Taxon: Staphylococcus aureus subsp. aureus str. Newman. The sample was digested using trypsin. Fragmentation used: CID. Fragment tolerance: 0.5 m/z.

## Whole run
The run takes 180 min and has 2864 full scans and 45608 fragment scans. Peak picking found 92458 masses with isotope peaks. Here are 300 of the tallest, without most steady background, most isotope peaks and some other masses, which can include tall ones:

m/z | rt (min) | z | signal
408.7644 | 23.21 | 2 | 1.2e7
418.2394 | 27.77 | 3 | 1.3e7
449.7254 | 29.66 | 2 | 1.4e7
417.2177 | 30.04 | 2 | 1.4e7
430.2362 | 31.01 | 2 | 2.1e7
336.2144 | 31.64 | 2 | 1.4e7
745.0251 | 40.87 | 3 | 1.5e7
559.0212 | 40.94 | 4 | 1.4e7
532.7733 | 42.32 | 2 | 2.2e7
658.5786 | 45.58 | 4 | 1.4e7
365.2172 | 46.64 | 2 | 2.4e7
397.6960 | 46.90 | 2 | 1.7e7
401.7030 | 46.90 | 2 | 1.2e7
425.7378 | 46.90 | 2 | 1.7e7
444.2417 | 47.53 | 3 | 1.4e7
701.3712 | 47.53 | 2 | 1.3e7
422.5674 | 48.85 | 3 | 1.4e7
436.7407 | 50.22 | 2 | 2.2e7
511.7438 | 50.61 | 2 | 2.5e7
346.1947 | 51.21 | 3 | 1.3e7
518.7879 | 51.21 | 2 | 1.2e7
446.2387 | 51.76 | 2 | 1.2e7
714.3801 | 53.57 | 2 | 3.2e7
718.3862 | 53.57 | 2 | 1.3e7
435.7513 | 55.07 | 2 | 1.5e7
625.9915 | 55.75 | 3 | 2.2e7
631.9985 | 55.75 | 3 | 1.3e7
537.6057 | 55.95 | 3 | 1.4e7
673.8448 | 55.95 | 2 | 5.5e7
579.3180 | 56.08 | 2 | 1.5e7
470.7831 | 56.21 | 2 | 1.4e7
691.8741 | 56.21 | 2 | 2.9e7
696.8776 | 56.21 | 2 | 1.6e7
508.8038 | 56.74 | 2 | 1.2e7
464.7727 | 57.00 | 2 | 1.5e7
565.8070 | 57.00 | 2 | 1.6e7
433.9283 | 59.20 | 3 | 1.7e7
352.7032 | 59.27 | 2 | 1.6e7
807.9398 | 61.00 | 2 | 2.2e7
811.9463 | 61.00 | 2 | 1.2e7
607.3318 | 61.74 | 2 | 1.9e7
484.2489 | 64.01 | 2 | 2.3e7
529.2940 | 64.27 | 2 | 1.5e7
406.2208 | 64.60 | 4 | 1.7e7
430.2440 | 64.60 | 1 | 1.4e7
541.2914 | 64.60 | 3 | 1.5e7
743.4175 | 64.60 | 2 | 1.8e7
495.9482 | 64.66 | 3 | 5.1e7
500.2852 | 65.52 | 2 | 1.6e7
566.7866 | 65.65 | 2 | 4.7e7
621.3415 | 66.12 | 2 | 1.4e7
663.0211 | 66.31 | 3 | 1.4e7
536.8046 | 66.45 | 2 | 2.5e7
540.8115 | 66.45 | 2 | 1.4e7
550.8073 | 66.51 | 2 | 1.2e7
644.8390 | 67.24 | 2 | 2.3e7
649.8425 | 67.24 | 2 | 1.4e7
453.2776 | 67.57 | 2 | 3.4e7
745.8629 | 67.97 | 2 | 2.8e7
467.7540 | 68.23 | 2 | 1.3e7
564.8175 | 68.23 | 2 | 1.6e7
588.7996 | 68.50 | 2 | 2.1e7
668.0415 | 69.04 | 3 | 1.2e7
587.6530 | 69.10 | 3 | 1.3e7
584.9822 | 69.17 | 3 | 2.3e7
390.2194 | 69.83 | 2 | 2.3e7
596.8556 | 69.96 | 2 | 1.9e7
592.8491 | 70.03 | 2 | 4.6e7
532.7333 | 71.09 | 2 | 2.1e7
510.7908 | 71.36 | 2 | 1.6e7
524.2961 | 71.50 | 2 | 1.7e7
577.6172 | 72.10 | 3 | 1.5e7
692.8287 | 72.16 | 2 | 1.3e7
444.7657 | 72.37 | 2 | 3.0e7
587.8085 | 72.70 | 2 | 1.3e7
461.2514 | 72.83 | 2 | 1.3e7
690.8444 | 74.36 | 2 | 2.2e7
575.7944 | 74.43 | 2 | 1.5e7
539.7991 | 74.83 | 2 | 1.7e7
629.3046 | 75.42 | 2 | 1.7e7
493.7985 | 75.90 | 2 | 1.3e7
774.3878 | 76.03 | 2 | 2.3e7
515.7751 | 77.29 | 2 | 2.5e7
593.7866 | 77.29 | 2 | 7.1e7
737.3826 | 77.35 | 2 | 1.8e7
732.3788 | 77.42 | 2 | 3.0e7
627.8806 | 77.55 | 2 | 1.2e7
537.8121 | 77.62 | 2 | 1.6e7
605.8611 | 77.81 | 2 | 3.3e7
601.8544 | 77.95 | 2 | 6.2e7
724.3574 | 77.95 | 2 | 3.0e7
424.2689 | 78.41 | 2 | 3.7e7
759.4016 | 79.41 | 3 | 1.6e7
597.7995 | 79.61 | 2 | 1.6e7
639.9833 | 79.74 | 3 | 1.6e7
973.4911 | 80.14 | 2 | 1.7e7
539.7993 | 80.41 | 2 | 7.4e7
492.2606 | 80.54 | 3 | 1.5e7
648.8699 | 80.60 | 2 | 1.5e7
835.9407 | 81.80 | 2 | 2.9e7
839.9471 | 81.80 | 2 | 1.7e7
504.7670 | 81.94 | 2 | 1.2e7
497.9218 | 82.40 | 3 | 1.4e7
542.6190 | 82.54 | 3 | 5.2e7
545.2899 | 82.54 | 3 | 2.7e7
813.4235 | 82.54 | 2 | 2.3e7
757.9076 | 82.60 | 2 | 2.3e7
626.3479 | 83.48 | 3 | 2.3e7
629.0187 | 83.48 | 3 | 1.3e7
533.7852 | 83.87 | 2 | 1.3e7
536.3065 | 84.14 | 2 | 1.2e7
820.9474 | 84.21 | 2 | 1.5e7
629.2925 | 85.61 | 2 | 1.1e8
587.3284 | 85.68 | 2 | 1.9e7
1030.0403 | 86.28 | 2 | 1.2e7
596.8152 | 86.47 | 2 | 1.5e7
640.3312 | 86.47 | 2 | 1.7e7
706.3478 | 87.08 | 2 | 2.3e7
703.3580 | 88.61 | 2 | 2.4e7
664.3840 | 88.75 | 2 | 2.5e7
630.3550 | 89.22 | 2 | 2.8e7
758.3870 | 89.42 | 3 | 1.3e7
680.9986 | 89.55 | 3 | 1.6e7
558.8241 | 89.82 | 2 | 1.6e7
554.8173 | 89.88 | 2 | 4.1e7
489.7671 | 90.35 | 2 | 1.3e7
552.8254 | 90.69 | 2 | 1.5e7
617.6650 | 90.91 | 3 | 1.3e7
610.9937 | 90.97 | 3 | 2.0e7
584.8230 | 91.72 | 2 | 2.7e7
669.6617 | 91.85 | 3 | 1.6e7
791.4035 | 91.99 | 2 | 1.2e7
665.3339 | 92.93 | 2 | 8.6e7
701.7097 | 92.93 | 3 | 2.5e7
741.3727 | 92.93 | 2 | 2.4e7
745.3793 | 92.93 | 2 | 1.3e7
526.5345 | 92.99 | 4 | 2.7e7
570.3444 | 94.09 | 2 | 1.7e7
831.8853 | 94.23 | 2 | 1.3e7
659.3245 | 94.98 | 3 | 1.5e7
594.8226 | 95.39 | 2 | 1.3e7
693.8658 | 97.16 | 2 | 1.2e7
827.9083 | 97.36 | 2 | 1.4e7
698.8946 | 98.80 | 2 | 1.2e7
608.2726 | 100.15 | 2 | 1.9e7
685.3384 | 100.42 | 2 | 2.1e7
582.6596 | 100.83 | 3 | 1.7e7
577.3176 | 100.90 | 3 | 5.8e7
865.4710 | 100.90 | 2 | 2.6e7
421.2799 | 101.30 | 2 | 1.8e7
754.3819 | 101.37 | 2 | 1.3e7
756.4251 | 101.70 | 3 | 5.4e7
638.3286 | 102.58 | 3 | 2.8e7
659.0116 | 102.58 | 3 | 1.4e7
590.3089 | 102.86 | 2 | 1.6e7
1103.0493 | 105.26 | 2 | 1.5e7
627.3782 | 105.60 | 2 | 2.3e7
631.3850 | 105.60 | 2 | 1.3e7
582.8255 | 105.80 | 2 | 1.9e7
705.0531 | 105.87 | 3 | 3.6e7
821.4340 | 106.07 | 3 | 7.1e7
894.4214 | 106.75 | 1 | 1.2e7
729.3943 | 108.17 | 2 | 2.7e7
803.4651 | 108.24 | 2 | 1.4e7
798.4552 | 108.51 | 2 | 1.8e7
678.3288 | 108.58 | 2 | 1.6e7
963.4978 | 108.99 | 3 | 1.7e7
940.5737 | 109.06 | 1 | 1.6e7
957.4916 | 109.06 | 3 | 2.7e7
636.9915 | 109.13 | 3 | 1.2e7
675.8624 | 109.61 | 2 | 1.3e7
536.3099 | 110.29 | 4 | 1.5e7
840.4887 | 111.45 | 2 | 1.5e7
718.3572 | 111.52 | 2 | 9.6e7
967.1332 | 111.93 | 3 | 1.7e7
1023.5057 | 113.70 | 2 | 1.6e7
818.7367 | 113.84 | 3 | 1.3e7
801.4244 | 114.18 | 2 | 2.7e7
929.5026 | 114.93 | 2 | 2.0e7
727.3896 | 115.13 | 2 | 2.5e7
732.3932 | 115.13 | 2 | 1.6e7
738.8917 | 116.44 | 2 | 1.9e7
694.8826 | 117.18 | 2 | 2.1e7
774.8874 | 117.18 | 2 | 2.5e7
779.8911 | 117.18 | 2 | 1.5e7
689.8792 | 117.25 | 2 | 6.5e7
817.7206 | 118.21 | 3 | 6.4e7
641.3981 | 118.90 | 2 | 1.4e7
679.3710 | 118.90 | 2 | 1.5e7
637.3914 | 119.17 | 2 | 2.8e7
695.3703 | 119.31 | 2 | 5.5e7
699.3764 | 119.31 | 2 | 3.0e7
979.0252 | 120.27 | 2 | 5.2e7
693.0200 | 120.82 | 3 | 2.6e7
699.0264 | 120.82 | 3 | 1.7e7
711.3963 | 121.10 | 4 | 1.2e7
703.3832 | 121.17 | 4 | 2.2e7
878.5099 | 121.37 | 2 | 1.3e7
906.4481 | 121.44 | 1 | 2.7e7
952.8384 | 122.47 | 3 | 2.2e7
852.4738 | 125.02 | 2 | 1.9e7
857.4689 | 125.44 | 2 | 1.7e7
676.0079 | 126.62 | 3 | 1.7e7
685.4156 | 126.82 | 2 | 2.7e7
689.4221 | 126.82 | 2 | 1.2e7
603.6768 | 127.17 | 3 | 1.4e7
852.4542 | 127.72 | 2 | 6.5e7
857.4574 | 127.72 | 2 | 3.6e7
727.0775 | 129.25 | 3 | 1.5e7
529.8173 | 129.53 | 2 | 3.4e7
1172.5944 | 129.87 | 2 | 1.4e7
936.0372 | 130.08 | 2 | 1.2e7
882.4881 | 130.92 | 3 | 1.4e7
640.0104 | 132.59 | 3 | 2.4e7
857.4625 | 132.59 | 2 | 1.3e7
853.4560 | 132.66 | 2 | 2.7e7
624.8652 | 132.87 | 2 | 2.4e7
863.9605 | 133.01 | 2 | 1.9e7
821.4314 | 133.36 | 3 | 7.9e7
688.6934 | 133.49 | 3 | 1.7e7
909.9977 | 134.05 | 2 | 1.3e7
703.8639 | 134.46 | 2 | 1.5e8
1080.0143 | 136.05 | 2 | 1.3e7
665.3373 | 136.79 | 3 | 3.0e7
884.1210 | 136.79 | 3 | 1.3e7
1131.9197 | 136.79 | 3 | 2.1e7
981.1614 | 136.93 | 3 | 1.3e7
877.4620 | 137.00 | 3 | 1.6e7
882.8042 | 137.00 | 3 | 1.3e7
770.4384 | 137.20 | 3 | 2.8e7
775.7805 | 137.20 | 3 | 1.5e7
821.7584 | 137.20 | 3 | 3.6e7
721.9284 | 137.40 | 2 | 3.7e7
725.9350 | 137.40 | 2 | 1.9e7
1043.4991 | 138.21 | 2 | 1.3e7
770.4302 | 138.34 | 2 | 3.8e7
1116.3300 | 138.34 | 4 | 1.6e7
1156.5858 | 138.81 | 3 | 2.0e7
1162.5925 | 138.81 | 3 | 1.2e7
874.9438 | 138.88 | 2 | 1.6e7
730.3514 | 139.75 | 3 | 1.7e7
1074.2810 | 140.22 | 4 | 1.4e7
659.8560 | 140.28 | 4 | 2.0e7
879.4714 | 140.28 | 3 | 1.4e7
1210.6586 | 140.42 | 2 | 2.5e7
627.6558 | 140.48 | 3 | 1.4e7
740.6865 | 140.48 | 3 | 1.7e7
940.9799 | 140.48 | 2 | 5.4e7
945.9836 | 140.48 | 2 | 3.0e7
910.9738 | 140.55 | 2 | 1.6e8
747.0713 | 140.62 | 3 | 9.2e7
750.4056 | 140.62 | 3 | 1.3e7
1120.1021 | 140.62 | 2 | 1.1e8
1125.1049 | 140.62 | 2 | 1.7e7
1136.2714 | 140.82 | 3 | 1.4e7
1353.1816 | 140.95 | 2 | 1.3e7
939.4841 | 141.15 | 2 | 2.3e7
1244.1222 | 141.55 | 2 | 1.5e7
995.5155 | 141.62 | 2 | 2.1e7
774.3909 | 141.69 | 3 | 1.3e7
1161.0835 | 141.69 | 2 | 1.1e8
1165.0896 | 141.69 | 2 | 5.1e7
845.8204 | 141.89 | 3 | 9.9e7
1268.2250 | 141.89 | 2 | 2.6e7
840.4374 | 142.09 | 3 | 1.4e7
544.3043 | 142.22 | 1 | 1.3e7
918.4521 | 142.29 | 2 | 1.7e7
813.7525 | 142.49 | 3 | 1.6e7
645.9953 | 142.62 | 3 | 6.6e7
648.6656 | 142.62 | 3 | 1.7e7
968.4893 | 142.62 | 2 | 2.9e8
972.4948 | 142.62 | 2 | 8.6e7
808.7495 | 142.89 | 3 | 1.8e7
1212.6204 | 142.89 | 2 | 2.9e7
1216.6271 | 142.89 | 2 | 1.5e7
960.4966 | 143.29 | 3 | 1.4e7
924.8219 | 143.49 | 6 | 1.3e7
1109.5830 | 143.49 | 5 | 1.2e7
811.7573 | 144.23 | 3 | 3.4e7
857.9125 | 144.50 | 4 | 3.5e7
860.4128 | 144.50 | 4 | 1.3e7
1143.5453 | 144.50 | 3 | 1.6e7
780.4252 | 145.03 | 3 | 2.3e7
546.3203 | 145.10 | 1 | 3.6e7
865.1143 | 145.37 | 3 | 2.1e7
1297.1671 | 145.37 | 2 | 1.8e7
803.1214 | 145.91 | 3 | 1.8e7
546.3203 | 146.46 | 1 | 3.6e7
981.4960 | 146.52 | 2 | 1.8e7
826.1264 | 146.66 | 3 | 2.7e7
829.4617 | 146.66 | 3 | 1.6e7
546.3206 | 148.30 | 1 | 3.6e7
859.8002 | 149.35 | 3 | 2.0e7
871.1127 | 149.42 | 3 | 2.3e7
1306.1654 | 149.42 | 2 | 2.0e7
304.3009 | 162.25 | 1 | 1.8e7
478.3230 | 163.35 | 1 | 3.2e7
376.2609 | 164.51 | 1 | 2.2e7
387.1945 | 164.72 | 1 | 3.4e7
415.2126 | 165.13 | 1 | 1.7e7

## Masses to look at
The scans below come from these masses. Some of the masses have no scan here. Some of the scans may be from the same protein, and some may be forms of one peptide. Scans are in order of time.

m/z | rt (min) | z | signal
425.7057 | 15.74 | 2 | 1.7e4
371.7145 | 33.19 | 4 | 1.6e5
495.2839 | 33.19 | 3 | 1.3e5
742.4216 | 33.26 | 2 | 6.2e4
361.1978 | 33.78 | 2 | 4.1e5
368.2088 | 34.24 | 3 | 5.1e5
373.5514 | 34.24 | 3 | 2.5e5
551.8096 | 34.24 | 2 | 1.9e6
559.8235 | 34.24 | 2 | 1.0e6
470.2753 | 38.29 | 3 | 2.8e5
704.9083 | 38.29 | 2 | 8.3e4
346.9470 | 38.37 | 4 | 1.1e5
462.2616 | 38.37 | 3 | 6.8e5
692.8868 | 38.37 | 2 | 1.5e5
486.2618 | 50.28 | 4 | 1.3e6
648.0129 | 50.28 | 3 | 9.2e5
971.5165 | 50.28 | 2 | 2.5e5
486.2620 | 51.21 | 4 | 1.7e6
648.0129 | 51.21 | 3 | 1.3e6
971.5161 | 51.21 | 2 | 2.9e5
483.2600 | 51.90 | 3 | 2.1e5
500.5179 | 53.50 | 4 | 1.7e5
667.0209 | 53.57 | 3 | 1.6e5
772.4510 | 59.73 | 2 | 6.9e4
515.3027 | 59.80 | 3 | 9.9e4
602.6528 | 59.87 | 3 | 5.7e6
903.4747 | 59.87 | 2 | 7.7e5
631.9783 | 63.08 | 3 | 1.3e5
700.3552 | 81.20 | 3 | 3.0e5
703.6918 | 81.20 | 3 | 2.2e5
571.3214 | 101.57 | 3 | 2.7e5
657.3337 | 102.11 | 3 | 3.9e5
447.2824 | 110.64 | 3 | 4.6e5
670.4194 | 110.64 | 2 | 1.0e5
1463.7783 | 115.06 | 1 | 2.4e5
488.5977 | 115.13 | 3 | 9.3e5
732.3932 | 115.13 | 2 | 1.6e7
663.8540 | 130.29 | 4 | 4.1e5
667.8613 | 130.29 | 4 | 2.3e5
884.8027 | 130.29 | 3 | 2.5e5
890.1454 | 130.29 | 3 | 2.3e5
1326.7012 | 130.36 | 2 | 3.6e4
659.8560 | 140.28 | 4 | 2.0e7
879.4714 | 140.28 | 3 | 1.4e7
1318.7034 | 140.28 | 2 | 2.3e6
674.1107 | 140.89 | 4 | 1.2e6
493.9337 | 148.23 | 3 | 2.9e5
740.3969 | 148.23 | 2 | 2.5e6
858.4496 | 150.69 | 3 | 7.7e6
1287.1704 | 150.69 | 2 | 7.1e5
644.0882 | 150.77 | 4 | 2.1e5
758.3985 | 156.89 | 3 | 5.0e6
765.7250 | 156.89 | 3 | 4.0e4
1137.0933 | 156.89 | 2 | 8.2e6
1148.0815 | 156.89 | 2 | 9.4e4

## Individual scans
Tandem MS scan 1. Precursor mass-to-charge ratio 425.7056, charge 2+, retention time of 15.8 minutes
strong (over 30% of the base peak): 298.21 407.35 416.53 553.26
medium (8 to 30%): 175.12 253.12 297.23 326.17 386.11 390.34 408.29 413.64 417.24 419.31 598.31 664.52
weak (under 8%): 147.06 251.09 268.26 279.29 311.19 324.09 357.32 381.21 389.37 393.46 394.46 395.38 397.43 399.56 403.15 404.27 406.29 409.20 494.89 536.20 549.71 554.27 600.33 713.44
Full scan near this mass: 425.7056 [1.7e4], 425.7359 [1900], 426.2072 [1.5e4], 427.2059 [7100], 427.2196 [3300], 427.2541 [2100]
Leading candidate: HDNADLR[Label:13C(6)15N(4)] (0.90)
Source protein: tRNA uridine 5-carboxymethylaminomethyl modification enzyme MnmG (mnmG, A6QKK1)
Explained peaks:
253.12  b2
298.21  y2
357.32  y6^2
416.53  p-18^2
536.20  b5-17
553.26  b5
554.27  b5 13C
598.31  y5
713.44  y6

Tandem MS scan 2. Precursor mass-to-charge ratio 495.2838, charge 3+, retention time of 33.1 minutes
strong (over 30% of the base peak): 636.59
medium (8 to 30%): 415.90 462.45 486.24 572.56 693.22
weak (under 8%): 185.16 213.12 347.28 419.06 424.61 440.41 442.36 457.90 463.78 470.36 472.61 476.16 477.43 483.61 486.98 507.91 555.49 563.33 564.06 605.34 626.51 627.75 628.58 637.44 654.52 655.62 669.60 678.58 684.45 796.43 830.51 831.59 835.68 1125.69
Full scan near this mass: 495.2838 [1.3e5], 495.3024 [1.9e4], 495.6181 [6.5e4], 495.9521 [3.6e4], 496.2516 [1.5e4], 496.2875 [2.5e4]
Leading candidate: VIKEALPKEEAEK (0.99)
Source protein: Large ribosomal subunit protein bL12 (rplL, A6QEJ2)
Explained peaks:
185.16  a2
213.12  b2
347.28  y3
415.90  y7^2
440.41  b8^2
442.36  a4
462.45  y12^3
470.36  b4
472.61  y8^2
476.16  y4
507.91  y9^2
563.33  y10-18^2
572.56  y10^2
605.34  y5
636.59  y11^2
654.52  b6
655.62  b6 13C
693.22  y12^2
830.51  y7
831.59  y7 13C

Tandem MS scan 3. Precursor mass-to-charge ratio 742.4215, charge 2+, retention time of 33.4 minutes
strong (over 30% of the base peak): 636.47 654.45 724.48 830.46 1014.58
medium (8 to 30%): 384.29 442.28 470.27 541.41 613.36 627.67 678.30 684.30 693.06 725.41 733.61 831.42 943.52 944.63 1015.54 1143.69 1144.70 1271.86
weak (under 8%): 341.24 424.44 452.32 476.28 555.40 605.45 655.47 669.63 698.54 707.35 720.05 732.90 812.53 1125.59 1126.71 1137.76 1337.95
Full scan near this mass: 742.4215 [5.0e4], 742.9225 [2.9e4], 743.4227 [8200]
Same neutral mass as scan 2, at another charge and at about the same time. Shared peaks include scan 2's b4, b6, y4, y5, y7 and y12^2.
Leading candidate: VIKEALPKEEAEK (0.99)
Source protein: Large ribosomal subunit protein bL12 (rplL, A6QEJ2)
Explained peaks:
341.24  b3
442.28  a4
452.32  b4-18
470.27  b4
476.28  y4
541.41  b5
605.45  y5
636.47  y11^2 or b6-18
654.45  b6
655.47  b6 13C
669.63  b12^2
693.06  y12^2
733.61  p-18^2
812.53  y7-18
830.46  y7
831.42  y7 13C
943.52  y8
944.63  y8 13C
1014.58  y9
1015.54  y9 13C
1125.59  y10-18
1126.71  y10-18 13C
1137.76  b10
1143.69  y10
1144.70  y10 13C
1271.86  y11
1337.95  b12

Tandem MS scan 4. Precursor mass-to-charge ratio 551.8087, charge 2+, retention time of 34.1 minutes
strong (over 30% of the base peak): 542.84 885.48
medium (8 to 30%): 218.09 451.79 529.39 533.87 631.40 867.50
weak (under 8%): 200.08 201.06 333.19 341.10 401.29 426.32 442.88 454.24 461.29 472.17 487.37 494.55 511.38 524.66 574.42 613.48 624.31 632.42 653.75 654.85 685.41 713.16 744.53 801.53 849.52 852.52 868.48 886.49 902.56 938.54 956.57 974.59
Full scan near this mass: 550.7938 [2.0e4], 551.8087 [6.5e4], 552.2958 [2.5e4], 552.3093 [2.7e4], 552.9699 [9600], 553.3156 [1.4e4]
Leading candidate: EATGLGLKDAK (0.99)
Source protein: Large ribosomal subunit protein bL12 (rplL, A6QEJ2)
Explained peaks:
200.08  y2-18
218.09  y2
333.19  y3
341.10  b4-18
451.79  y9^2
454.24  b5-18
461.29  y4
472.17  b5
487.37  y10^2
511.38  b6-18
529.39  b6
542.84  p-18^2
613.48  y6-18
624.31  b7-18
631.40  y6
632.42  y6 13C
744.53  y7
801.53  y8
867.50  b9-18
885.48  b9
886.49  b9 13C
902.56  y9
938.54  b10-18

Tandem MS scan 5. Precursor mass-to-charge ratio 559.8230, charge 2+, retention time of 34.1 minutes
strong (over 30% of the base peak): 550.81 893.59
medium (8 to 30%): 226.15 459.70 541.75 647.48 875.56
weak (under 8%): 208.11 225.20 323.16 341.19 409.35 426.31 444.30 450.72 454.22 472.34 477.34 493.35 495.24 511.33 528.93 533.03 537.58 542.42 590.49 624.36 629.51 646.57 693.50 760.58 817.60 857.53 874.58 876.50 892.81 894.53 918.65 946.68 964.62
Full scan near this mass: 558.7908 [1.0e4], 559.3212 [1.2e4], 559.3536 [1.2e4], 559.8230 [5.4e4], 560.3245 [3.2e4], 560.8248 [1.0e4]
Relative to scan 4, the neutral mass is about 16.03 Da heavier. Shared peaks include scan 4's b5. Moved by the same mass, divided by the ion's charge: that scan's y4 to 477.34, y6 to 647.48, y8 to 817.60, y9 to 918.65, y9^2 to 459.70.
Leading candidate: EATGLGLK[Label:13C(6)15N(2)]DAK[Label:13C(6)15N(2)] (0.99)
Source protein: Large ribosomal subunit protein bL12 (rplL, A6QEJ2)
Explained peaks:
226.15  y2
454.22  b5-18
459.70  y9^2
472.34  b5
477.34  y4
511.33  b6-18
550.81  p-18^2
624.36  b7-18
629.51  y6-18
647.48  y6
817.60  y8
875.56  b9-18
893.59  b9
894.53  b9 13C
918.65  y9
964.62  b10

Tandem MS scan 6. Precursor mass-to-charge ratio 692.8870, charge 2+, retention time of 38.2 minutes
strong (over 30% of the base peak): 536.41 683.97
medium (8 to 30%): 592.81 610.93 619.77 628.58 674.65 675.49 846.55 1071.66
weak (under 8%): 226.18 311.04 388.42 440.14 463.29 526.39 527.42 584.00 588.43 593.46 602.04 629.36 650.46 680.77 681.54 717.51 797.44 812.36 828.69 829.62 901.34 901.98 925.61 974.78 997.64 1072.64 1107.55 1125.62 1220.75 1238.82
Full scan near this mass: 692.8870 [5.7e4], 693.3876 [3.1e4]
Leading candidate: EALPKEEAEKLK (0.99)
Source protein: Large ribosomal subunit protein bL12 (rplL, A6QEJ2)
Explained peaks:
388.42  y3
536.41  y9^2
588.43  y5
592.81  y10^2
610.93  b11-18^2
619.77  b11^2 or y11-18^2
628.58  y11^2
650.46  b6-18
683.97  p-18^2
717.51  y6
797.44  b7
846.55  y7
997.64  b9
1071.66  y9
1072.64  y9 13C
1107.55  b10-18
1125.62  b10
1220.75  b11-18

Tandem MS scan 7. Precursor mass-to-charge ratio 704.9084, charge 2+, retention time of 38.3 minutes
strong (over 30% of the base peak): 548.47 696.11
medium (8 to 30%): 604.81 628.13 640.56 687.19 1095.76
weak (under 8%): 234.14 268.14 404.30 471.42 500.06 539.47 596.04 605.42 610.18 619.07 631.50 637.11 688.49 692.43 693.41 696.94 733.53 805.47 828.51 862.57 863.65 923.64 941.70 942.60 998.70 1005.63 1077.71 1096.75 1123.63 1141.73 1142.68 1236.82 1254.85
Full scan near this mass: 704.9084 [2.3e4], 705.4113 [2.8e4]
Against scan 6, this peptide measures about 24.04 Da heavier. Shifted by that mass, divided by the ion's charge: scan 6's y9 to 1095.76, y9^2 to 548.47, y10^2 to 604.81, y11^2 to 640.56.
Leading candidate: EALPK[Label:13C(6)15N(2)]EEAEK[Label:13C(6)15N(2)]LK[Label:13C(6)15N(2)] (0.99)
Source protein: Large ribosomal subunit protein bL12 (rplL, A6QEJ2)
Explained peaks:
404.30  y3
539.47  y9-18^2
548.47  y9^2
596.04  y10-18^2
604.81  y10^2
628.13  b11^2
640.56  y11^2
696.11  p-18^2
733.53  y6
805.47  b7
862.57  y7
863.65  y7 13C
998.70  y8
1005.63  b9
1077.71  y9-18
1095.76  y9
1096.75  y9 13C
1123.63  b10-18
1141.73  b10
1142.68  b10 13C
1236.82  b11-18
1254.85  b11

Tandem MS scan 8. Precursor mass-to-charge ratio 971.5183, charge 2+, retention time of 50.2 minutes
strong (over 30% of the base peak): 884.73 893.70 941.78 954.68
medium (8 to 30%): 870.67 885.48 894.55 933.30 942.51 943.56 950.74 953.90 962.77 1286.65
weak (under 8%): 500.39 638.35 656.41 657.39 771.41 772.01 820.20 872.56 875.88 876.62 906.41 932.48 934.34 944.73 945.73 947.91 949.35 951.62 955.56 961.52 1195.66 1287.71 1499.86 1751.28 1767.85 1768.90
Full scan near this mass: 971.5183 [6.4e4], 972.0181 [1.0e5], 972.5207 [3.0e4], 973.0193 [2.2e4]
Leading candidate: RVGGSNYQVPVEVRPER (0.90)
Source protein: Small ribosomal subunit protein uS7 (rpsG, A6QEJ8)
Explained peaks:
638.35  y5-18
656.41  y5
657.39  y5 13C
771.41  b14^2
820.20  b15^2
884.73  y7 or b16^2
893.70  y16^2
943.56  b9-18
944.73  b9-18 13C
961.52  b9
962.77  p-18^2
1286.65  b12
1287.71  b12 13C
1768.90  y16-17

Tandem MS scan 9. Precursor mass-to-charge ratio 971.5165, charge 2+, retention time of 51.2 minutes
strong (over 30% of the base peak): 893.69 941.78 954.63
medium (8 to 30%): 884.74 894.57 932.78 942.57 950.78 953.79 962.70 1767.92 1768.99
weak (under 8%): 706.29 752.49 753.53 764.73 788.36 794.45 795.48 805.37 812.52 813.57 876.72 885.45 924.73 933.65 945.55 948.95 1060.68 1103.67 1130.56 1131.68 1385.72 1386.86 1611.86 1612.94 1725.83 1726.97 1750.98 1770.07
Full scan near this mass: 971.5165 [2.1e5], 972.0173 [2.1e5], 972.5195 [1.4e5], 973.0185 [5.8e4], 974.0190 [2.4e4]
Leading candidate: VGGSNYQVPVEVRPERR (0.99)
Source protein: Small ribosomal subunit protein uS7 (rpsG, A6QEJ8)
Explained peaks:
706.29  b7
788.36  b8-17
794.45  y6-18
795.48  y6-17
805.37  b8
812.52  y6
813.57  y6 13C
884.74  b16^2 or y15-18^2
885.45  b9-17
893.69  y15^2
941.78  y7
962.70  p-18^2
1130.56  b11
1131.68  b11 13C
1385.72  b13
1386.86  b13 13C
1611.86  b15
1612.94  b15 13C
1750.98  b16-17
1767.92  b16
1768.99  b16 13C

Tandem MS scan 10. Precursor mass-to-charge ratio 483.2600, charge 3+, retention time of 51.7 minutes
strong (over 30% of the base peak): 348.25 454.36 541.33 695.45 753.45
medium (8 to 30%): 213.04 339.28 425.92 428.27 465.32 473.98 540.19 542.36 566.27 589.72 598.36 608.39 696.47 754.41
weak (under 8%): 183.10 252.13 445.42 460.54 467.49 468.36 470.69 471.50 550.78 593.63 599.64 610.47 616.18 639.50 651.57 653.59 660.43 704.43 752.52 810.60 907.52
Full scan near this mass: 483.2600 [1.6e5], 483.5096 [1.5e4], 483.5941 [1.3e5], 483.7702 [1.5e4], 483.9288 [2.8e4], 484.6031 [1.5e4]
Leading candidate: [Carbamidomethyl]-RDVLPDPIHNSK (0.70)
Source protein: Small ribosomal subunit protein uS7 (rpsG, A6QEJ8), if the peptide is right
Explained peaks:
339.28  y6-18^2
348.25  y3
425.92  b7^2
428.27  b3
445.42  y8-18^2
454.36  y8^2
541.33  b4
542.36  b4 13C
550.78  b9^2
598.36  y5
651.57  b11^2
695.45  y6
696.47  y6 13C
753.45  b6
754.41  b6 13C
810.60  y7
907.52  y8

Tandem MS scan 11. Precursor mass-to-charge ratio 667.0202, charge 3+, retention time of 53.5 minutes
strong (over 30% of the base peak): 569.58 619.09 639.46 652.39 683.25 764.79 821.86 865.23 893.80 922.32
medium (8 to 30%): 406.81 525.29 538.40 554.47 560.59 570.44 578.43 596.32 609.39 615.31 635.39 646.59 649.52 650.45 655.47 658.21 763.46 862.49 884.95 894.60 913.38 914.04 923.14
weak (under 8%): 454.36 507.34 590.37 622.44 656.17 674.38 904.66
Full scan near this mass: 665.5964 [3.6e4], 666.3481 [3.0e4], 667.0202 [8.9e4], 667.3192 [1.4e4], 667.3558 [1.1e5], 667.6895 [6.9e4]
Compared with scan 9, the neutral mass is about 57.02 Da heavier. Shared peaks include scan 9's y15^2. Shifted by that mass: scan 9's b7 to 763.46, b8 to 862.49.
Leading candidate: [Carbamidomethyl]-VGGSNYQVPVEVRPERR (0.85)
Source protein: Small ribosomal subunit protein uS7 (rpsG, A6QEJ8)
Explained peaks:
406.81  y6^2
454.36  b5-18
569.58  y9^2
596.32  y15^3
615.31  y16^3
619.09  y10^2
635.39  b6
683.25  y11^2
763.46  b7
764.79  y12^2
821.86  y13^2
862.49  b8
865.23  y14^2
893.80  y15^2
922.32  y16^2

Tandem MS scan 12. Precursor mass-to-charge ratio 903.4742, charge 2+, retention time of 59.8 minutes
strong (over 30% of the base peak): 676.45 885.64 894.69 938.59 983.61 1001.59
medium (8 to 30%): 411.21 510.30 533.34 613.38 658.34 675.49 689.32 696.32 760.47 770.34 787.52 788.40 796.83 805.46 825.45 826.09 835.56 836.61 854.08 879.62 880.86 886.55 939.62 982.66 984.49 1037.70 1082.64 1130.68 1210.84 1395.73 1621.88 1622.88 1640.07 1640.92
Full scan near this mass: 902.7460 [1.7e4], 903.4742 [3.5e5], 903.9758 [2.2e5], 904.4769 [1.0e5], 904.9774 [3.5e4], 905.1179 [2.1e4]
Against scan 9, the neutral mass is about 136.08 Da lighter. Shared peaks include scan 9's b11. Shifted by that mass, divided by the ion's charge: that scan's y6 to 676.45 (y5 here), y15^2 to 825.45 (y14^2 here).
Leading candidate: VGGSNYQVPVEVR[Label:13C(6)15N(4)]PER[Label:13C(6)15N(4)] (0.99)
Source protein: Small ribosomal subunit protein uS7 (rpsG, A6QEJ8)
Explained peaks:
411.21  y3
658.34  y5-18
676.45  y5
689.32  b7-17
696.32  y11^2
787.52  y6-18 or b8-18
788.40  b8-17 or y6-17
805.46  y6 or b8
825.45  y14^2
854.08  y15^2
894.69  p-18^2
983.61  b10-18 or y8-18
1001.59  y8
1082.64  y9-18
1130.68  b11
1395.73  b13
1621.88  b15
1622.88  b15 13C

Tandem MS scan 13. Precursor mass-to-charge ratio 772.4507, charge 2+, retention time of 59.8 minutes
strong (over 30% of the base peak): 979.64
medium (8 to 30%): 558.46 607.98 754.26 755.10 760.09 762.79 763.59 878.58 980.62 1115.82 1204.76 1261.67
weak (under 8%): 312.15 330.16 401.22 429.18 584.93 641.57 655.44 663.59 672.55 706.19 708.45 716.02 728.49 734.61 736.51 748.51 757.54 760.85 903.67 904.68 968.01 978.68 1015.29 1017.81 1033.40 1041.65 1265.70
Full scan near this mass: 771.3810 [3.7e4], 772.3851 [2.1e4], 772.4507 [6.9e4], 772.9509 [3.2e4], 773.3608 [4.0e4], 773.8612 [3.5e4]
Leading candidate: LSEVK[Label:13C(6)15N(2)]PLNIAQASR[Label:13C(6)15N(4)] (0.90)
Source protein: tRNA uridine 5-carboxymethylaminomethyl modification enzyme MnmG (mnmG, A6QKK1)
Explained peaks:
312.15  b3-18
330.16  b3
401.22  a4
429.18  b4
558.46  y10^2
607.98  y11^2
655.44  y6
672.55  y12^2
716.02  y13^2
757.54  b7-18
763.59  p-18^2
979.64  y9
980.62  y9 13C
1115.82  y10

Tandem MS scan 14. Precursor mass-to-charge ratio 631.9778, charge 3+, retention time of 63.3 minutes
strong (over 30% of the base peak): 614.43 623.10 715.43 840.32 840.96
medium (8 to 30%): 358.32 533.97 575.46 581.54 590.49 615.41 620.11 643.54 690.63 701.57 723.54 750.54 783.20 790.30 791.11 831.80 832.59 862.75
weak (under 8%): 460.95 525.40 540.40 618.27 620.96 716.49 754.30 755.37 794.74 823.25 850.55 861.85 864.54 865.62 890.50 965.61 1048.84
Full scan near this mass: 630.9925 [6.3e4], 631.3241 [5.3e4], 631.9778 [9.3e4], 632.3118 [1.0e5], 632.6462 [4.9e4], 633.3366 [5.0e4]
Leading candidate: TIDYSKTEIQPGDDVGR (0.90)
Source protein: tRNA uridine 5-carboxymethylaminomethyl modification enzyme MnmG (mnmG, A6QKK1)
Explained peaks:
358.32  y7^2
460.95  b8-18^2
581.54  b10-18^2
590.49  b10^2
618.27  y6
701.57  y13^2
715.43  y7
716.49  y7 13C
783.20  y14^2
840.32  y15^2

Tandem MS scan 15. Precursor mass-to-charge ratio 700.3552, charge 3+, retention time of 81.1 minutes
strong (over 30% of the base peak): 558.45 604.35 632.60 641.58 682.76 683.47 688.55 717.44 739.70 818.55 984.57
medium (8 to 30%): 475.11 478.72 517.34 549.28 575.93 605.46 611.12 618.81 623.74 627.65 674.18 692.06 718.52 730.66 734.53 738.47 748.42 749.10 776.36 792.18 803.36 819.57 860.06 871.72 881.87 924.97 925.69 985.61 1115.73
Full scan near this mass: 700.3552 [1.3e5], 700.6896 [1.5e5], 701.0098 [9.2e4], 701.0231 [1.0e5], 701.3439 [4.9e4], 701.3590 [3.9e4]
Leading candidate: YSSGPNHQLPSITLSDNLR (0.90)
Source protein: tRNA uridine 5-carboxymethylaminomethyl modification enzyme MnmG (mnmG, A6QKK1)
Explained peaks:
517.34  y4
558.45  y10^2
575.93  b11-18^2
604.35  y5
605.46  y5 13C
632.60  b12-18^2
641.58  b12^2
692.06  b13^2
717.44  y6
718.52  y6 13C
738.47  y13-18^2
748.42  b14^2
792.18  b15^2
818.55  y7
819.57  y7 13C
881.87  y16^2
924.97  y17^2
984.57  b9
985.61  b9 13C
1115.73  y10

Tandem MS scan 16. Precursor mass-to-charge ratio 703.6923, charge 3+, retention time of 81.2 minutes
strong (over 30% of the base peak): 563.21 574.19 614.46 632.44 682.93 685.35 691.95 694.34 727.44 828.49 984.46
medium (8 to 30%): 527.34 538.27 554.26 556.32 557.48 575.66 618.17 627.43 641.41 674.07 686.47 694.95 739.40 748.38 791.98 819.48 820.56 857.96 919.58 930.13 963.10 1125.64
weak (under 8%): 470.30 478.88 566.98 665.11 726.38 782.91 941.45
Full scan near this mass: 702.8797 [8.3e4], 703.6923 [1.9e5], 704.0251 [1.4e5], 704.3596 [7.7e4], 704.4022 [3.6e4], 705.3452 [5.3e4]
Relative to scan 15, the neutral mass is about 10.01 Da heavier. Shared peaks include scan 15's b9, b12^2, b13^2, b14^2 and b15^2. Shifted by that mass: that scan's y4 to 527.34, y5 to 614.46, y6 to 727.44, y7 to 828.49, y10 to 1125.64.
Leading candidate: YSSGPNHQLPSITLSDNLR[Label:13C(6)15N(4)] (0.99)
Source protein: tRNA uridine 5-carboxymethylaminomethyl modification enzyme MnmG (mnmG, A6QKK1)
Explained peaks:
527.34  y4
563.21  y10^2
614.46  y5
632.44  b12-18^2
641.41  b12^2
682.93  b13-18^2
691.95  b13^2
726.38  b7-17
727.44  y6
739.40  b14-18^2
748.38  b14^2
782.91  b15-18^2
791.98  b15^2
828.49  y7
857.96  y15^2
930.13  y17^2
941.45  y8
963.10  b18^2
984.46  b9
1125.64  y10

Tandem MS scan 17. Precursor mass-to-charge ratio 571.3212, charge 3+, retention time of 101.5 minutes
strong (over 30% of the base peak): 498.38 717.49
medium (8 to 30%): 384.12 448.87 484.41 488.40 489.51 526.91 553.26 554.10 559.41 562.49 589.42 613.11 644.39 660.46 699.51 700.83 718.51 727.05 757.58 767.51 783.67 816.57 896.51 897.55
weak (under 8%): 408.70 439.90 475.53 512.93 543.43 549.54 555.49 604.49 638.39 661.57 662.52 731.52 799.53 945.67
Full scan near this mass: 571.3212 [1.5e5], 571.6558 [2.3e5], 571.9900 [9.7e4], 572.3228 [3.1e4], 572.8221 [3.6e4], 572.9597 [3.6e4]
Leading candidate: [Delta:H(2)C(2)]-LKEQLEEVGATVEIK (0.40) / [Delta:H(2)C(2)]-LKEQLEEVGATVELK (0.40)
The sequence fits with Ile and with Leu.
Source protein: Large ribosomal subunit protein bL12 (rplL, A6QEJ2), if the peptide is right
Explained peaks, assuming the first:
408.70  y8^2
439.90  b7-18^2
448.87  b7^2
488.40  y4
489.51  b8-18^2
498.38  b8^2
526.91  b9^2
562.49  b10^2
589.42  y5
613.11  b11^2
638.39  b5
660.46  y6
661.57  y6 13C
662.52  b12^2
699.51  y7-18
717.49  y7
718.51  y7 13C
727.05  b13^2
767.51  b6
783.67  b14^2
799.53  y8-17
816.57  y8
896.51  b7
897.55  b7 13C
945.67  y9

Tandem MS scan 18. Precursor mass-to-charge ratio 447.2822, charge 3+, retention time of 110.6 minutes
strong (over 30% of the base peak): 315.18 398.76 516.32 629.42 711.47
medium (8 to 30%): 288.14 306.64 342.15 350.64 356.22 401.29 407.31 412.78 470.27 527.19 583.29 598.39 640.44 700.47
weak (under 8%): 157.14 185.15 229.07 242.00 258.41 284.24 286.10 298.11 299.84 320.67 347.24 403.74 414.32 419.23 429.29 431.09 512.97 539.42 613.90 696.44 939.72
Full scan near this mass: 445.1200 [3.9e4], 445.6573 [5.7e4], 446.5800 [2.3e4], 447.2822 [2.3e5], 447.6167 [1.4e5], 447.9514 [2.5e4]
Leading candidate: LKDGILAIDLLR (0.99)
Source protein: tRNA uridine 5-carboxymethylaminomethyl modification enzyme MnmG (mnmG, A6QKK1)
Explained peaks:
157.14  y1-18
288.14  y2
315.18  y5^2
320.67  b6^2
347.24  b7-18^2
350.64  y6^2
356.22  b7^2
401.29  y3
407.31  y7^2
412.78  b8^2
414.32  b4
470.27  b9^2
516.32  y4
527.19  b5 or b10^2
583.29  b11^2
613.90  y11^2
629.42  y5
640.44  b6
700.47  y6
711.47  b7

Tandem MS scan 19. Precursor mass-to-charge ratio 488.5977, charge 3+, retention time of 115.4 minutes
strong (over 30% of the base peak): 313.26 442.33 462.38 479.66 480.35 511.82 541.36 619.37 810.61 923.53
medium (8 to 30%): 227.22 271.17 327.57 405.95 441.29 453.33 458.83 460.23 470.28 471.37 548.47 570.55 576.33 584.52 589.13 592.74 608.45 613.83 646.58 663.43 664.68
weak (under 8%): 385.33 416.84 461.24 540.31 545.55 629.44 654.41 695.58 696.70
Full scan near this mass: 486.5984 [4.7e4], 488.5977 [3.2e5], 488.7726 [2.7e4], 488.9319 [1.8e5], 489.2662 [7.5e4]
Leading candidate: ILYSAFDLVEQR[Label:13C(6)15N(4)] (0.99)
Source protein: Small ribosomal subunit protein uS7 (rpsG, A6QEJ8)
Explained peaks:
227.22  b2
313.26  y2
385.33  y6^2
405.95  b7^2
442.33  y3
453.33  b8-18^2
458.83  y7^2
462.38  b8^2
511.82  b9^2
541.36  y4
548.47  b5
576.33  b10^2
619.37  y10^2
654.41  y5
695.58  b6
810.61  b7
923.53  b8

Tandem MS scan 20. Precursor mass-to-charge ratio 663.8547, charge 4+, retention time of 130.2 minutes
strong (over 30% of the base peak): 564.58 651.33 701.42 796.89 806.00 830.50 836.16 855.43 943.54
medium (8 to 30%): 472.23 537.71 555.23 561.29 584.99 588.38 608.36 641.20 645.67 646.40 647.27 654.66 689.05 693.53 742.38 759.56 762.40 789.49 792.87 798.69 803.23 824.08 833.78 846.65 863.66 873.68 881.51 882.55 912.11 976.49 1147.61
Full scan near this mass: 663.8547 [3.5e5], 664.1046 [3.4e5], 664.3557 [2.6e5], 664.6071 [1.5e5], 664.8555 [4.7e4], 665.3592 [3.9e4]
Leading candidate: ANHEQIIEAIKEM[Oxidation]SVLELNDLVK (0.99)
Source protein: Large ribosomal subunit protein bL12 (rplL, A6QEJ2)
Explained peaks:
588.38  y5
651.33  b17^3
689.05  b12^2
701.42  y6
762.40  b13^2
796.89  b14-18^2
806.00  b14^2
824.08  y14^2
830.50  y7
836.16  b22^3
846.65  b15-18^2
855.43  b15^2
912.11  b16^2
943.54  y8
976.49  b17^2
1147.61  b20^2

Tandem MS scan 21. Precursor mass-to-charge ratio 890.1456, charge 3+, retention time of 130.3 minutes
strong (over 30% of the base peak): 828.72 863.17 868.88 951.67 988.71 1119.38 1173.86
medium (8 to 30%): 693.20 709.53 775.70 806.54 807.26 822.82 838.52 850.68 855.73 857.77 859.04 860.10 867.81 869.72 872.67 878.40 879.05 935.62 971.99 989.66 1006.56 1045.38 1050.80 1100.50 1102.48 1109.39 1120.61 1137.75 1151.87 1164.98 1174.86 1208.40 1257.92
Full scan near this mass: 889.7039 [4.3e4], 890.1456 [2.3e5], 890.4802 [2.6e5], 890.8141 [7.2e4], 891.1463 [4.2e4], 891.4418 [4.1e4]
Leading candidate: ANHEQIIEAIK[Label:13C(6)15N(2)]EM[Oxidation]SVLELNDLVK[Label:13C(6)15N(2)] (0.99)
Source protein: Large ribosomal subunit protein bL12 (rplL, A6QEJ2)
Explained peaks:
693.20  b12^2
709.53  y6
775.70  y13^2
806.54  b7
828.72  y21^3
838.52  y7
850.68  b15-18^2
867.81  y15^2
935.62  b8
951.67  y8
988.71  y17^2
1006.56  b9
1045.38  y18^2
1050.80  y9
1109.39  y19^2
1137.75  y10
1151.87  b20^2
1173.86  y20^2
1208.40  b21^2
1257.92  b22^2

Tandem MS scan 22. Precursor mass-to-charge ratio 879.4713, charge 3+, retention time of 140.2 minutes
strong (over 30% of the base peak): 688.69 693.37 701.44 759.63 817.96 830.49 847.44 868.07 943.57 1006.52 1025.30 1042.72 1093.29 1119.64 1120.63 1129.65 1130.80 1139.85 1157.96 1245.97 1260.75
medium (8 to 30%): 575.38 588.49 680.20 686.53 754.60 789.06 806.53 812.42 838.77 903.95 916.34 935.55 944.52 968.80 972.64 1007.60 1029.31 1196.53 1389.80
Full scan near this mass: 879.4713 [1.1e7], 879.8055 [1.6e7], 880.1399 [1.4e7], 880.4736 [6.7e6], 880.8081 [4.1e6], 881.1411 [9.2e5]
Relative to scan 20, this peptide measures about 16.00 Da lighter. Recurring here: scan 20's y5, y6, y7 and y8. Shifted by that mass, divided by the ion's charge: that scan's b13^2 to 754.60, b15^2 to 847.44, b16^2 to 903.95, b17^2 to 968.80, b20^2 to 1139.85.
Leading candidate: ANHEQIIEAIKEMSVLELNDLVK (0.99)
Source protein: Large ribosomal subunit protein bL12 (rplL, A6QEJ2)
Explained peaks:
588.49  y5
686.53  y12-18^2 or y18^3
693.37  b6
701.44  y6
754.60  b13^2
759.63  y13^2
789.06  b14-18^2
806.53  b7
817.96  y21^3
830.49  y7
847.44  b15^2
903.95  b16^2
916.34  y16^2
935.55  b8
943.57  y8
944.52  y8 13C
968.80  b17^2
972.64  y17^2
1006.52  b9
1007.60  b9 13C
1025.30  b18^2
1029.31  y18^2
1042.72  y9
1093.29  y19^2
1119.64  b10
1120.63  b10 13C
1129.65  y10
1130.80  y10 13C
1139.85  b20^2
1157.96  y20^2
1196.53  b21^2
1245.97  b22^2
1260.75  y11
1389.80  y12

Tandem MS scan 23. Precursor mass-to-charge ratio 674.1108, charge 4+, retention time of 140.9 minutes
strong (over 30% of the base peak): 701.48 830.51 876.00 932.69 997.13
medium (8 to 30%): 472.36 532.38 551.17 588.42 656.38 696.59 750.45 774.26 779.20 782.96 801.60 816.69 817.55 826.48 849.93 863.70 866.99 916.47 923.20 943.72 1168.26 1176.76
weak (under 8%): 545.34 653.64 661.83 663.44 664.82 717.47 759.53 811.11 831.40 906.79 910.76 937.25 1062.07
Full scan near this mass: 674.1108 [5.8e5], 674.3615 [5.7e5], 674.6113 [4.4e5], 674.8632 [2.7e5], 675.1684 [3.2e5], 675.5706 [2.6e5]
Leading candidate: [Carbamidomethyl]-ANHEQIIEAIKEMSVLELNDLVK (0.30) / ANH[Carbamidomethyl]EQIIEAIKEMSVLELNDLVK (0.25)
The doubt is over which residue is modified.
Source protein: Large ribosomal subunit protein bL12 (rplL, A6QEJ2), if the peptide is right
Explained peaks, assuming the first:
472.36  y8^2
532.38  b9^2
588.42  y5
701.48  y6
717.47  b12^2
750.45  b6
759.53  y13^2
779.20  b20^3
782.96  b13^2
826.48  b14^2
830.51  y7
831.40  y7 13C
849.93  b22^3 or y22-18^3
866.99  b15-18^2
876.00  b15^2
916.47  y16^2
932.69  b16^2
943.72  y8
997.13  b17^2
1168.26  b20^2
1176.76  b10

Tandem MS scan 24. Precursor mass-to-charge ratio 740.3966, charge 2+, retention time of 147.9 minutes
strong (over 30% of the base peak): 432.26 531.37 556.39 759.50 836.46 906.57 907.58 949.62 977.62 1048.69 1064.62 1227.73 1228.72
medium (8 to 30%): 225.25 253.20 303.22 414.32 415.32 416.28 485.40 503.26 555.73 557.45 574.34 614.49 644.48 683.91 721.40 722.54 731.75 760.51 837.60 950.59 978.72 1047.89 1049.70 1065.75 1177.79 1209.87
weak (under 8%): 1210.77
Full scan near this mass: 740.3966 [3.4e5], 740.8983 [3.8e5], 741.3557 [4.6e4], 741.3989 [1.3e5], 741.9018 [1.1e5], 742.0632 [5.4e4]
Leading candidate: [Delta:H(2)C(2)]-ILYSAFDLVEQR (0.85)
Source protein: Small ribosomal subunit protein uS7 (rpsG, A6QEJ8)
Explained peaks:
225.25  a2
253.20  b2
303.22  y2
414.32  y3-18
415.32  y3-17
416.28  b3
432.26  y3
485.40  b4-18
503.26  b4
531.37  y4
556.39  b5-18
557.45  b5-18 13C
574.34  b5
614.49  y10^2
644.48  y5
721.40  b6
731.75  p-18^2
759.50  y6
760.51  y6 13C
836.46  b7
837.60  b7 13C
906.57  y7
907.58  y7 13C
949.62  b8
950.59  b8 13C
977.62  y8
978.72  y8 13C
1048.69  b9
1049.70  b9 13C
1064.62  y9
1065.75  y9 13C
1177.79  b10
1227.73  y10
1228.72  y10 13C

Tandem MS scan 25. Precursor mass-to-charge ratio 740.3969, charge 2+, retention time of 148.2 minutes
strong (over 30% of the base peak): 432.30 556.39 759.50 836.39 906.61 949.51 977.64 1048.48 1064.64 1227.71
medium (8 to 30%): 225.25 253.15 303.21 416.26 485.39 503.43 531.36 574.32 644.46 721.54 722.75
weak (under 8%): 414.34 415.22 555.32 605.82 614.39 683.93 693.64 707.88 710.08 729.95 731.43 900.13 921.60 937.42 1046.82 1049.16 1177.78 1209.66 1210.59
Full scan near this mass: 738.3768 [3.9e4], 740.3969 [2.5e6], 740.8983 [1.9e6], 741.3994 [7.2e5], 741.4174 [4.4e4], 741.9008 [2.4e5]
Same precursor as scan 24 and at about the same time. Shared peaks include scan 24's y4, y5, y6, y7, y8, y9, y10 and y10^2.
Leading candidate: [Delta:H(2)C(2)]-ILYSAFDLVEQR (0.85)
Source protein: Small ribosomal subunit protein uS7 (rpsG, A6QEJ8)
Explained peaks:
225.25  a2
253.15  b2
303.21  y2
414.34  y3-18
416.26  b3
432.30  y3
485.39  b4-18
503.43  b4
531.36  y4
556.39  b5-18
574.32  b5
614.39  y10^2
644.46  y5
721.54  b6
731.43  p-18^2
759.50  y6
836.39  b7
906.61  y7
921.60  a8
949.51  b8
977.64  y8
1048.48  b9
1064.64  y9
1177.78  b10
1209.66  y10-18
1227.71  y10

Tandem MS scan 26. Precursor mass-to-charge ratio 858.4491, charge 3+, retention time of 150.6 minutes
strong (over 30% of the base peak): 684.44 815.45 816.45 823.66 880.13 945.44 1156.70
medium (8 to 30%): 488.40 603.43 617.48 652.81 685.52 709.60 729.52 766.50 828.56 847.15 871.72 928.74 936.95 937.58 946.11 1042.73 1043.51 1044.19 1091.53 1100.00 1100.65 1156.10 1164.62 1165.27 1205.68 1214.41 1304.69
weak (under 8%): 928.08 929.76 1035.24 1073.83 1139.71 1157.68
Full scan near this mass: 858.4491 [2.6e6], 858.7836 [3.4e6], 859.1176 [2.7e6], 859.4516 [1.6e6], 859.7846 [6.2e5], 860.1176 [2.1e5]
Leading candidate: SGRDALEVFEEAINNIMPVLEVK (0.99)
Source protein: Small ribosomal subunit protein uS7 (rpsG, A6QEJ8)
Explained peaks:
488.40  y4
617.48  b11^2
652.81  b12^2
684.44  y6
685.52  y6 13C
709.60  b13^2
729.52  b7
766.50  b14^2
815.45  y7
816.45  y7 13C
823.66  b15^2
828.56  b8
880.13  b16^2
928.74  y8
929.76  y8 13C
945.44  b17^2
1042.73  y9
1043.51  b19^2
1100.00  b20^2
1139.71  y10-17
1156.70  y10
1157.68  y10 13C
1164.62  b21^2
1214.41  b22^2
1304.69  b12

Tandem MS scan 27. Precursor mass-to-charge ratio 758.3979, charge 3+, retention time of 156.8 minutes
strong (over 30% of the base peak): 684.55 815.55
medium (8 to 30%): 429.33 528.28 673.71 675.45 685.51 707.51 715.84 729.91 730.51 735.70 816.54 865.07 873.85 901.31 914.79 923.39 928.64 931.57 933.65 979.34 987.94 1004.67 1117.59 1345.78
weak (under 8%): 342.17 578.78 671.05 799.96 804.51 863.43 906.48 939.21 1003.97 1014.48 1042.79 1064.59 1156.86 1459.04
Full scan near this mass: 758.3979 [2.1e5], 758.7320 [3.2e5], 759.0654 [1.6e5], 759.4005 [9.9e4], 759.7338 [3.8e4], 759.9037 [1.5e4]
Against scan 26, this peptide measures about 300.15 Da lighter. Recurring here: scan 26's y6, y7, y8, y9 and y10. Shifted by that mass, divided by the ion's charge: that scan's b7 to 429.33 (b4 here), b8 to 528.28 (b5 here), b12 to 1004.67 (b9 here), b15^2 to 673.71 (b12^2 here), b16^2 to 729.91 (b13^2 here).
Leading candidate: DALEVFEEAINNIMPVLEVK (0.99)
Source protein: Small ribosomal subunit protein uS7 (rpsG, A6QEJ8)
Explained peaks:
429.33  b4
528.28  b5
578.78  y10^2
671.05  y12^2
673.71  b12^2
675.45  b6
684.55  y6
685.51  y6 13C
729.91  b13^2
735.70  y13^2
799.96  y14^2
804.51  b7
815.55  y7
816.54  y7 13C
873.85  y15^2
923.39  y16^2
928.64  y8
933.65  b8
987.94  y17^2
1004.67  b9
1014.48  b18^2
1042.79  y9
1117.59  b10
1156.86  y10
1345.78  b12

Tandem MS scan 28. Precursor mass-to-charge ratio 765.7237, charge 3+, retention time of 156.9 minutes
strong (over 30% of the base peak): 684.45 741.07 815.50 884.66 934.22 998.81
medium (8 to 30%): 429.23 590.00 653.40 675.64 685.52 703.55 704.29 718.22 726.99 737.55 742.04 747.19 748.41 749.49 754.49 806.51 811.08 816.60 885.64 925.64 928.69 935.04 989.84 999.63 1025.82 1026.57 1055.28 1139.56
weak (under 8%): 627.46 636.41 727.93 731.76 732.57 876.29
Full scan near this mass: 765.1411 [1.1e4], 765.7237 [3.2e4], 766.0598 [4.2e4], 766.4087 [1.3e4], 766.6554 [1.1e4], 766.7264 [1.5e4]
Compared with scan 27, the neutral mass is about 21.98 Da heavier. Shared peaks include scan 27's b4, y6, y7 and y8. Shifted by that mass, divided by the ion's charge: that scan's b10 to 1139.56, b13^2 to 741.07, b18^2 to 1025.82, y14^2 to 811.08, y15^2 to 884.66.
Leading candidate: DALEVFEEAINNIMPVLEVK + a sodium ion in place of a proton (+21.982 Da) (site open) (0.90)
Source protein: Small ribosomal subunit protein uS7 (rpsG, A6QEJ8)
Explained peaks:
429.23  b4
627.46  b11^2
684.45  y6
685.52  y6 13C
731.76  b13-18^2
741.07  b13^2
806.51  b14^2
811.08  y14^2
815.50  y7
816.60  y7 13C
876.29  y15-17^2
884.66  y15^2
928.69  y8
934.22  y16^2
998.81  y17^2
1025.82  b18^2
1055.28  y18^2
1139.56  b10

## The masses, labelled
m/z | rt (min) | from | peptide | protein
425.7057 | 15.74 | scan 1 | HDNADLR[Label:13C(6)15N(4)] | mnmG
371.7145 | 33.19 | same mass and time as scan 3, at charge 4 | VIKEALPKEEAEK | rplL
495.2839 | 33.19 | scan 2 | VIKEALPKEEAEK | rplL
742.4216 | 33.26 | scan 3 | VIKEALPKEEAEK | rplL
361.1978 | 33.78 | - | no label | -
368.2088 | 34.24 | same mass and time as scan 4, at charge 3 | EATGLGLKDAK | rplL
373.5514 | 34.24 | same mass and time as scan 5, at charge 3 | EATGLGLK[Label:13C(6)15N(2)]DAK[Label:13C(6)15N(2)] | rplL
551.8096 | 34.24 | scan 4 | EATGLGLKDAK | rplL
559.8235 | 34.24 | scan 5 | EATGLGLK[Label:13C(6)15N(2)]DAK[Label:13C(6)15N(2)] | rplL
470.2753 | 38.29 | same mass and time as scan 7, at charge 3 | EALPK[Label:13C(6)15N(2)]EEAEK[Label:13C(6)15N(2)]LK[Label:13C(6)15N(2)] | rplL
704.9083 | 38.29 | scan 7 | EALPK[Label:13C(6)15N(2)]EEAEK[Label:13C(6)15N(2)]LK[Label:13C(6)15N(2)] | rplL
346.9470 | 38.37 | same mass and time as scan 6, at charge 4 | EALPKEEAEKLK | rplL
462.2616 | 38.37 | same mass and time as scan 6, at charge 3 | EALPKEEAEKLK | rplL
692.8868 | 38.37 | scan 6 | EALPKEEAEKLK | rplL
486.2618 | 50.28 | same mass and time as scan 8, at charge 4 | RVGGSNYQVPVEVRPER | rpsG
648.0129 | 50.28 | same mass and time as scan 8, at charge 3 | RVGGSNYQVPVEVRPER | rpsG
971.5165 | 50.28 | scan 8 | RVGGSNYQVPVEVRPER | rpsG
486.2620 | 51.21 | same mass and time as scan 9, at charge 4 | VGGSNYQVPVEVRPERR | rpsG
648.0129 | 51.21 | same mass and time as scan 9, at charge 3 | VGGSNYQVPVEVRPERR | rpsG
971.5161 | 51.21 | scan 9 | VGGSNYQVPVEVRPERR | rpsG
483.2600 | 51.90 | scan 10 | [Carbamidomethyl]-RDVLPDPIHNSK (uncertain) | rpsG, if the peptide is right
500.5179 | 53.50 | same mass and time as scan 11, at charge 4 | [Carbamidomethyl]-VGGSNYQVPVEVRPERR | rpsG
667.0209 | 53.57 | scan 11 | [Carbamidomethyl]-VGGSNYQVPVEVRPERR | rpsG
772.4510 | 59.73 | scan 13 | LSEVK[Label:13C(6)15N(2)]PLNIAQASR[Label:13C(6)15N(4)] | mnmG
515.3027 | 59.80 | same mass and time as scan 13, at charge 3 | LSEVK[Label:13C(6)15N(2)]PLNIAQASR[Label:13C(6)15N(4)] | mnmG
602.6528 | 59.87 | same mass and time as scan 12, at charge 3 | VGGSNYQVPVEVR[Label:13C(6)15N(4)]PER[Label:13C(6)15N(4)] | rpsG
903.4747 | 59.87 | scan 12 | VGGSNYQVPVEVR[Label:13C(6)15N(4)]PER[Label:13C(6)15N(4)] | rpsG
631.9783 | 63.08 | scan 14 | TIDYSKTEIQPGDDVGR | mnmG
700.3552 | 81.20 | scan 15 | YSSGPNHQLPSITLSDNLR | mnmG
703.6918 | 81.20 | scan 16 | YSSGPNHQLPSITLSDNLR[Label:13C(6)15N(4)] | mnmG
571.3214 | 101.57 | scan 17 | [Delta:H(2)C(2)]-LKEQLEEVGATVEIK (only a guess) | rplL, if the peptide is right
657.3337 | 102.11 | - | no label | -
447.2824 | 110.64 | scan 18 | LKDGILAIDLLR | mnmG
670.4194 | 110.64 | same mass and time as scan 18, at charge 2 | LKDGILAIDLLR | mnmG
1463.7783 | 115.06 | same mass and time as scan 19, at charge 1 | ILYSAFDLVEQR[Label:13C(6)15N(4)] | rpsG
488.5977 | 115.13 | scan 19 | ILYSAFDLVEQR[Label:13C(6)15N(4)] | rpsG
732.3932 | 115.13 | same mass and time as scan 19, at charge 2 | ILYSAFDLVEQR[Label:13C(6)15N(4)] | rpsG
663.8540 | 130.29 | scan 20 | ANHEQIIEAIKEM[Oxidation]SVLELNDLVK | rplL
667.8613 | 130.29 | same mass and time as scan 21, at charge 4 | ANHEQIIEAIK[Label:13C(6)15N(2)]EM[Oxidation]SVLELNDLVK[Label:13C(6)15N(2)] | rplL
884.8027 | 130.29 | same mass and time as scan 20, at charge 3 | ANHEQIIEAIKEM[Oxidation]SVLELNDLVK | rplL
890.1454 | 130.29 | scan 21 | ANHEQIIEAIK[Label:13C(6)15N(2)]EM[Oxidation]SVLELNDLVK[Label:13C(6)15N(2)] | rplL
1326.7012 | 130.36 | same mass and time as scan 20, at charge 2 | ANHEQIIEAIKEM[Oxidation]SVLELNDLVK | rplL
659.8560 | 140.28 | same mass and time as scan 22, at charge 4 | ANHEQIIEAIKEMSVLELNDLVK | rplL
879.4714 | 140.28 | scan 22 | ANHEQIIEAIKEMSVLELNDLVK | rplL
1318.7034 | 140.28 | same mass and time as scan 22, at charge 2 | ANHEQIIEAIKEMSVLELNDLVK | rplL
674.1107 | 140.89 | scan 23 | [Carbamidomethyl]-ANHEQIIEAIKEMSVLELNDLVK (only a guess) | rplL, if the peptide is right
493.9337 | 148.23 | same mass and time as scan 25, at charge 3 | [Delta:H(2)C(2)]-ILYSAFDLVEQR | rpsG
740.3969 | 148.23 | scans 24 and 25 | [Delta:H(2)C(2)]-ILYSAFDLVEQR | rpsG
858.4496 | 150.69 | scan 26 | SGRDALEVFEEAINNIMPVLEVK | rpsG
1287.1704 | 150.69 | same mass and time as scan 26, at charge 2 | SGRDALEVFEEAINNIMPVLEVK | rpsG
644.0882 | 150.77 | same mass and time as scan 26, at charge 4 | SGRDALEVFEEAINNIMPVLEVK | rpsG
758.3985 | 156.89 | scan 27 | DALEVFEEAINNIMPVLEVK | rpsG
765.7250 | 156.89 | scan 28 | DALEVFEEAINNIMPVLEVK and a sodium ion in place of a proton (+21.982 Da), position not fixed by the fragments | rpsG
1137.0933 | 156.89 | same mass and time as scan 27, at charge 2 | DALEVFEEAINNIMPVLEVK | rpsG
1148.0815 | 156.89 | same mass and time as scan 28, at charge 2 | DALEVFEEAINNIMPVLEVK, carrying a sodium ion in place of a proton (+21.982 Da) at an undetermined site | rpsG

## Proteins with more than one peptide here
- Scans 1, 13, 14, 15, 16 and 18: 5 peptides of tRNA uridine 5-carboxymethylaminomethyl modification enzyme MnmG (mnmG, A6QKK1). These scans cover residues 168-186, 207-223, 438-444, 500-511 and 586-599 of its 625 residues.
- Scans 2, 3, 4, 5, 6, 7, 20, 21 and 22: 4 peptides of Large ribosomal subunit protein bL12 (rplL, A6QEJ2). These scans cover residues 2-24, 76-86 and 95-109 of its 122 residues. Scans 17 and 23 may belong here too.
- Scans 8, 9, 11, 12, 19, 24, 25, 26, 27 and 28: 6 peptides of Small ribosomal subunit protein uS7 (rpsG, A6QEJ8). These scans cover residues 42-76 and 79-96 of its 156 residues. Scan 10 may belong here too.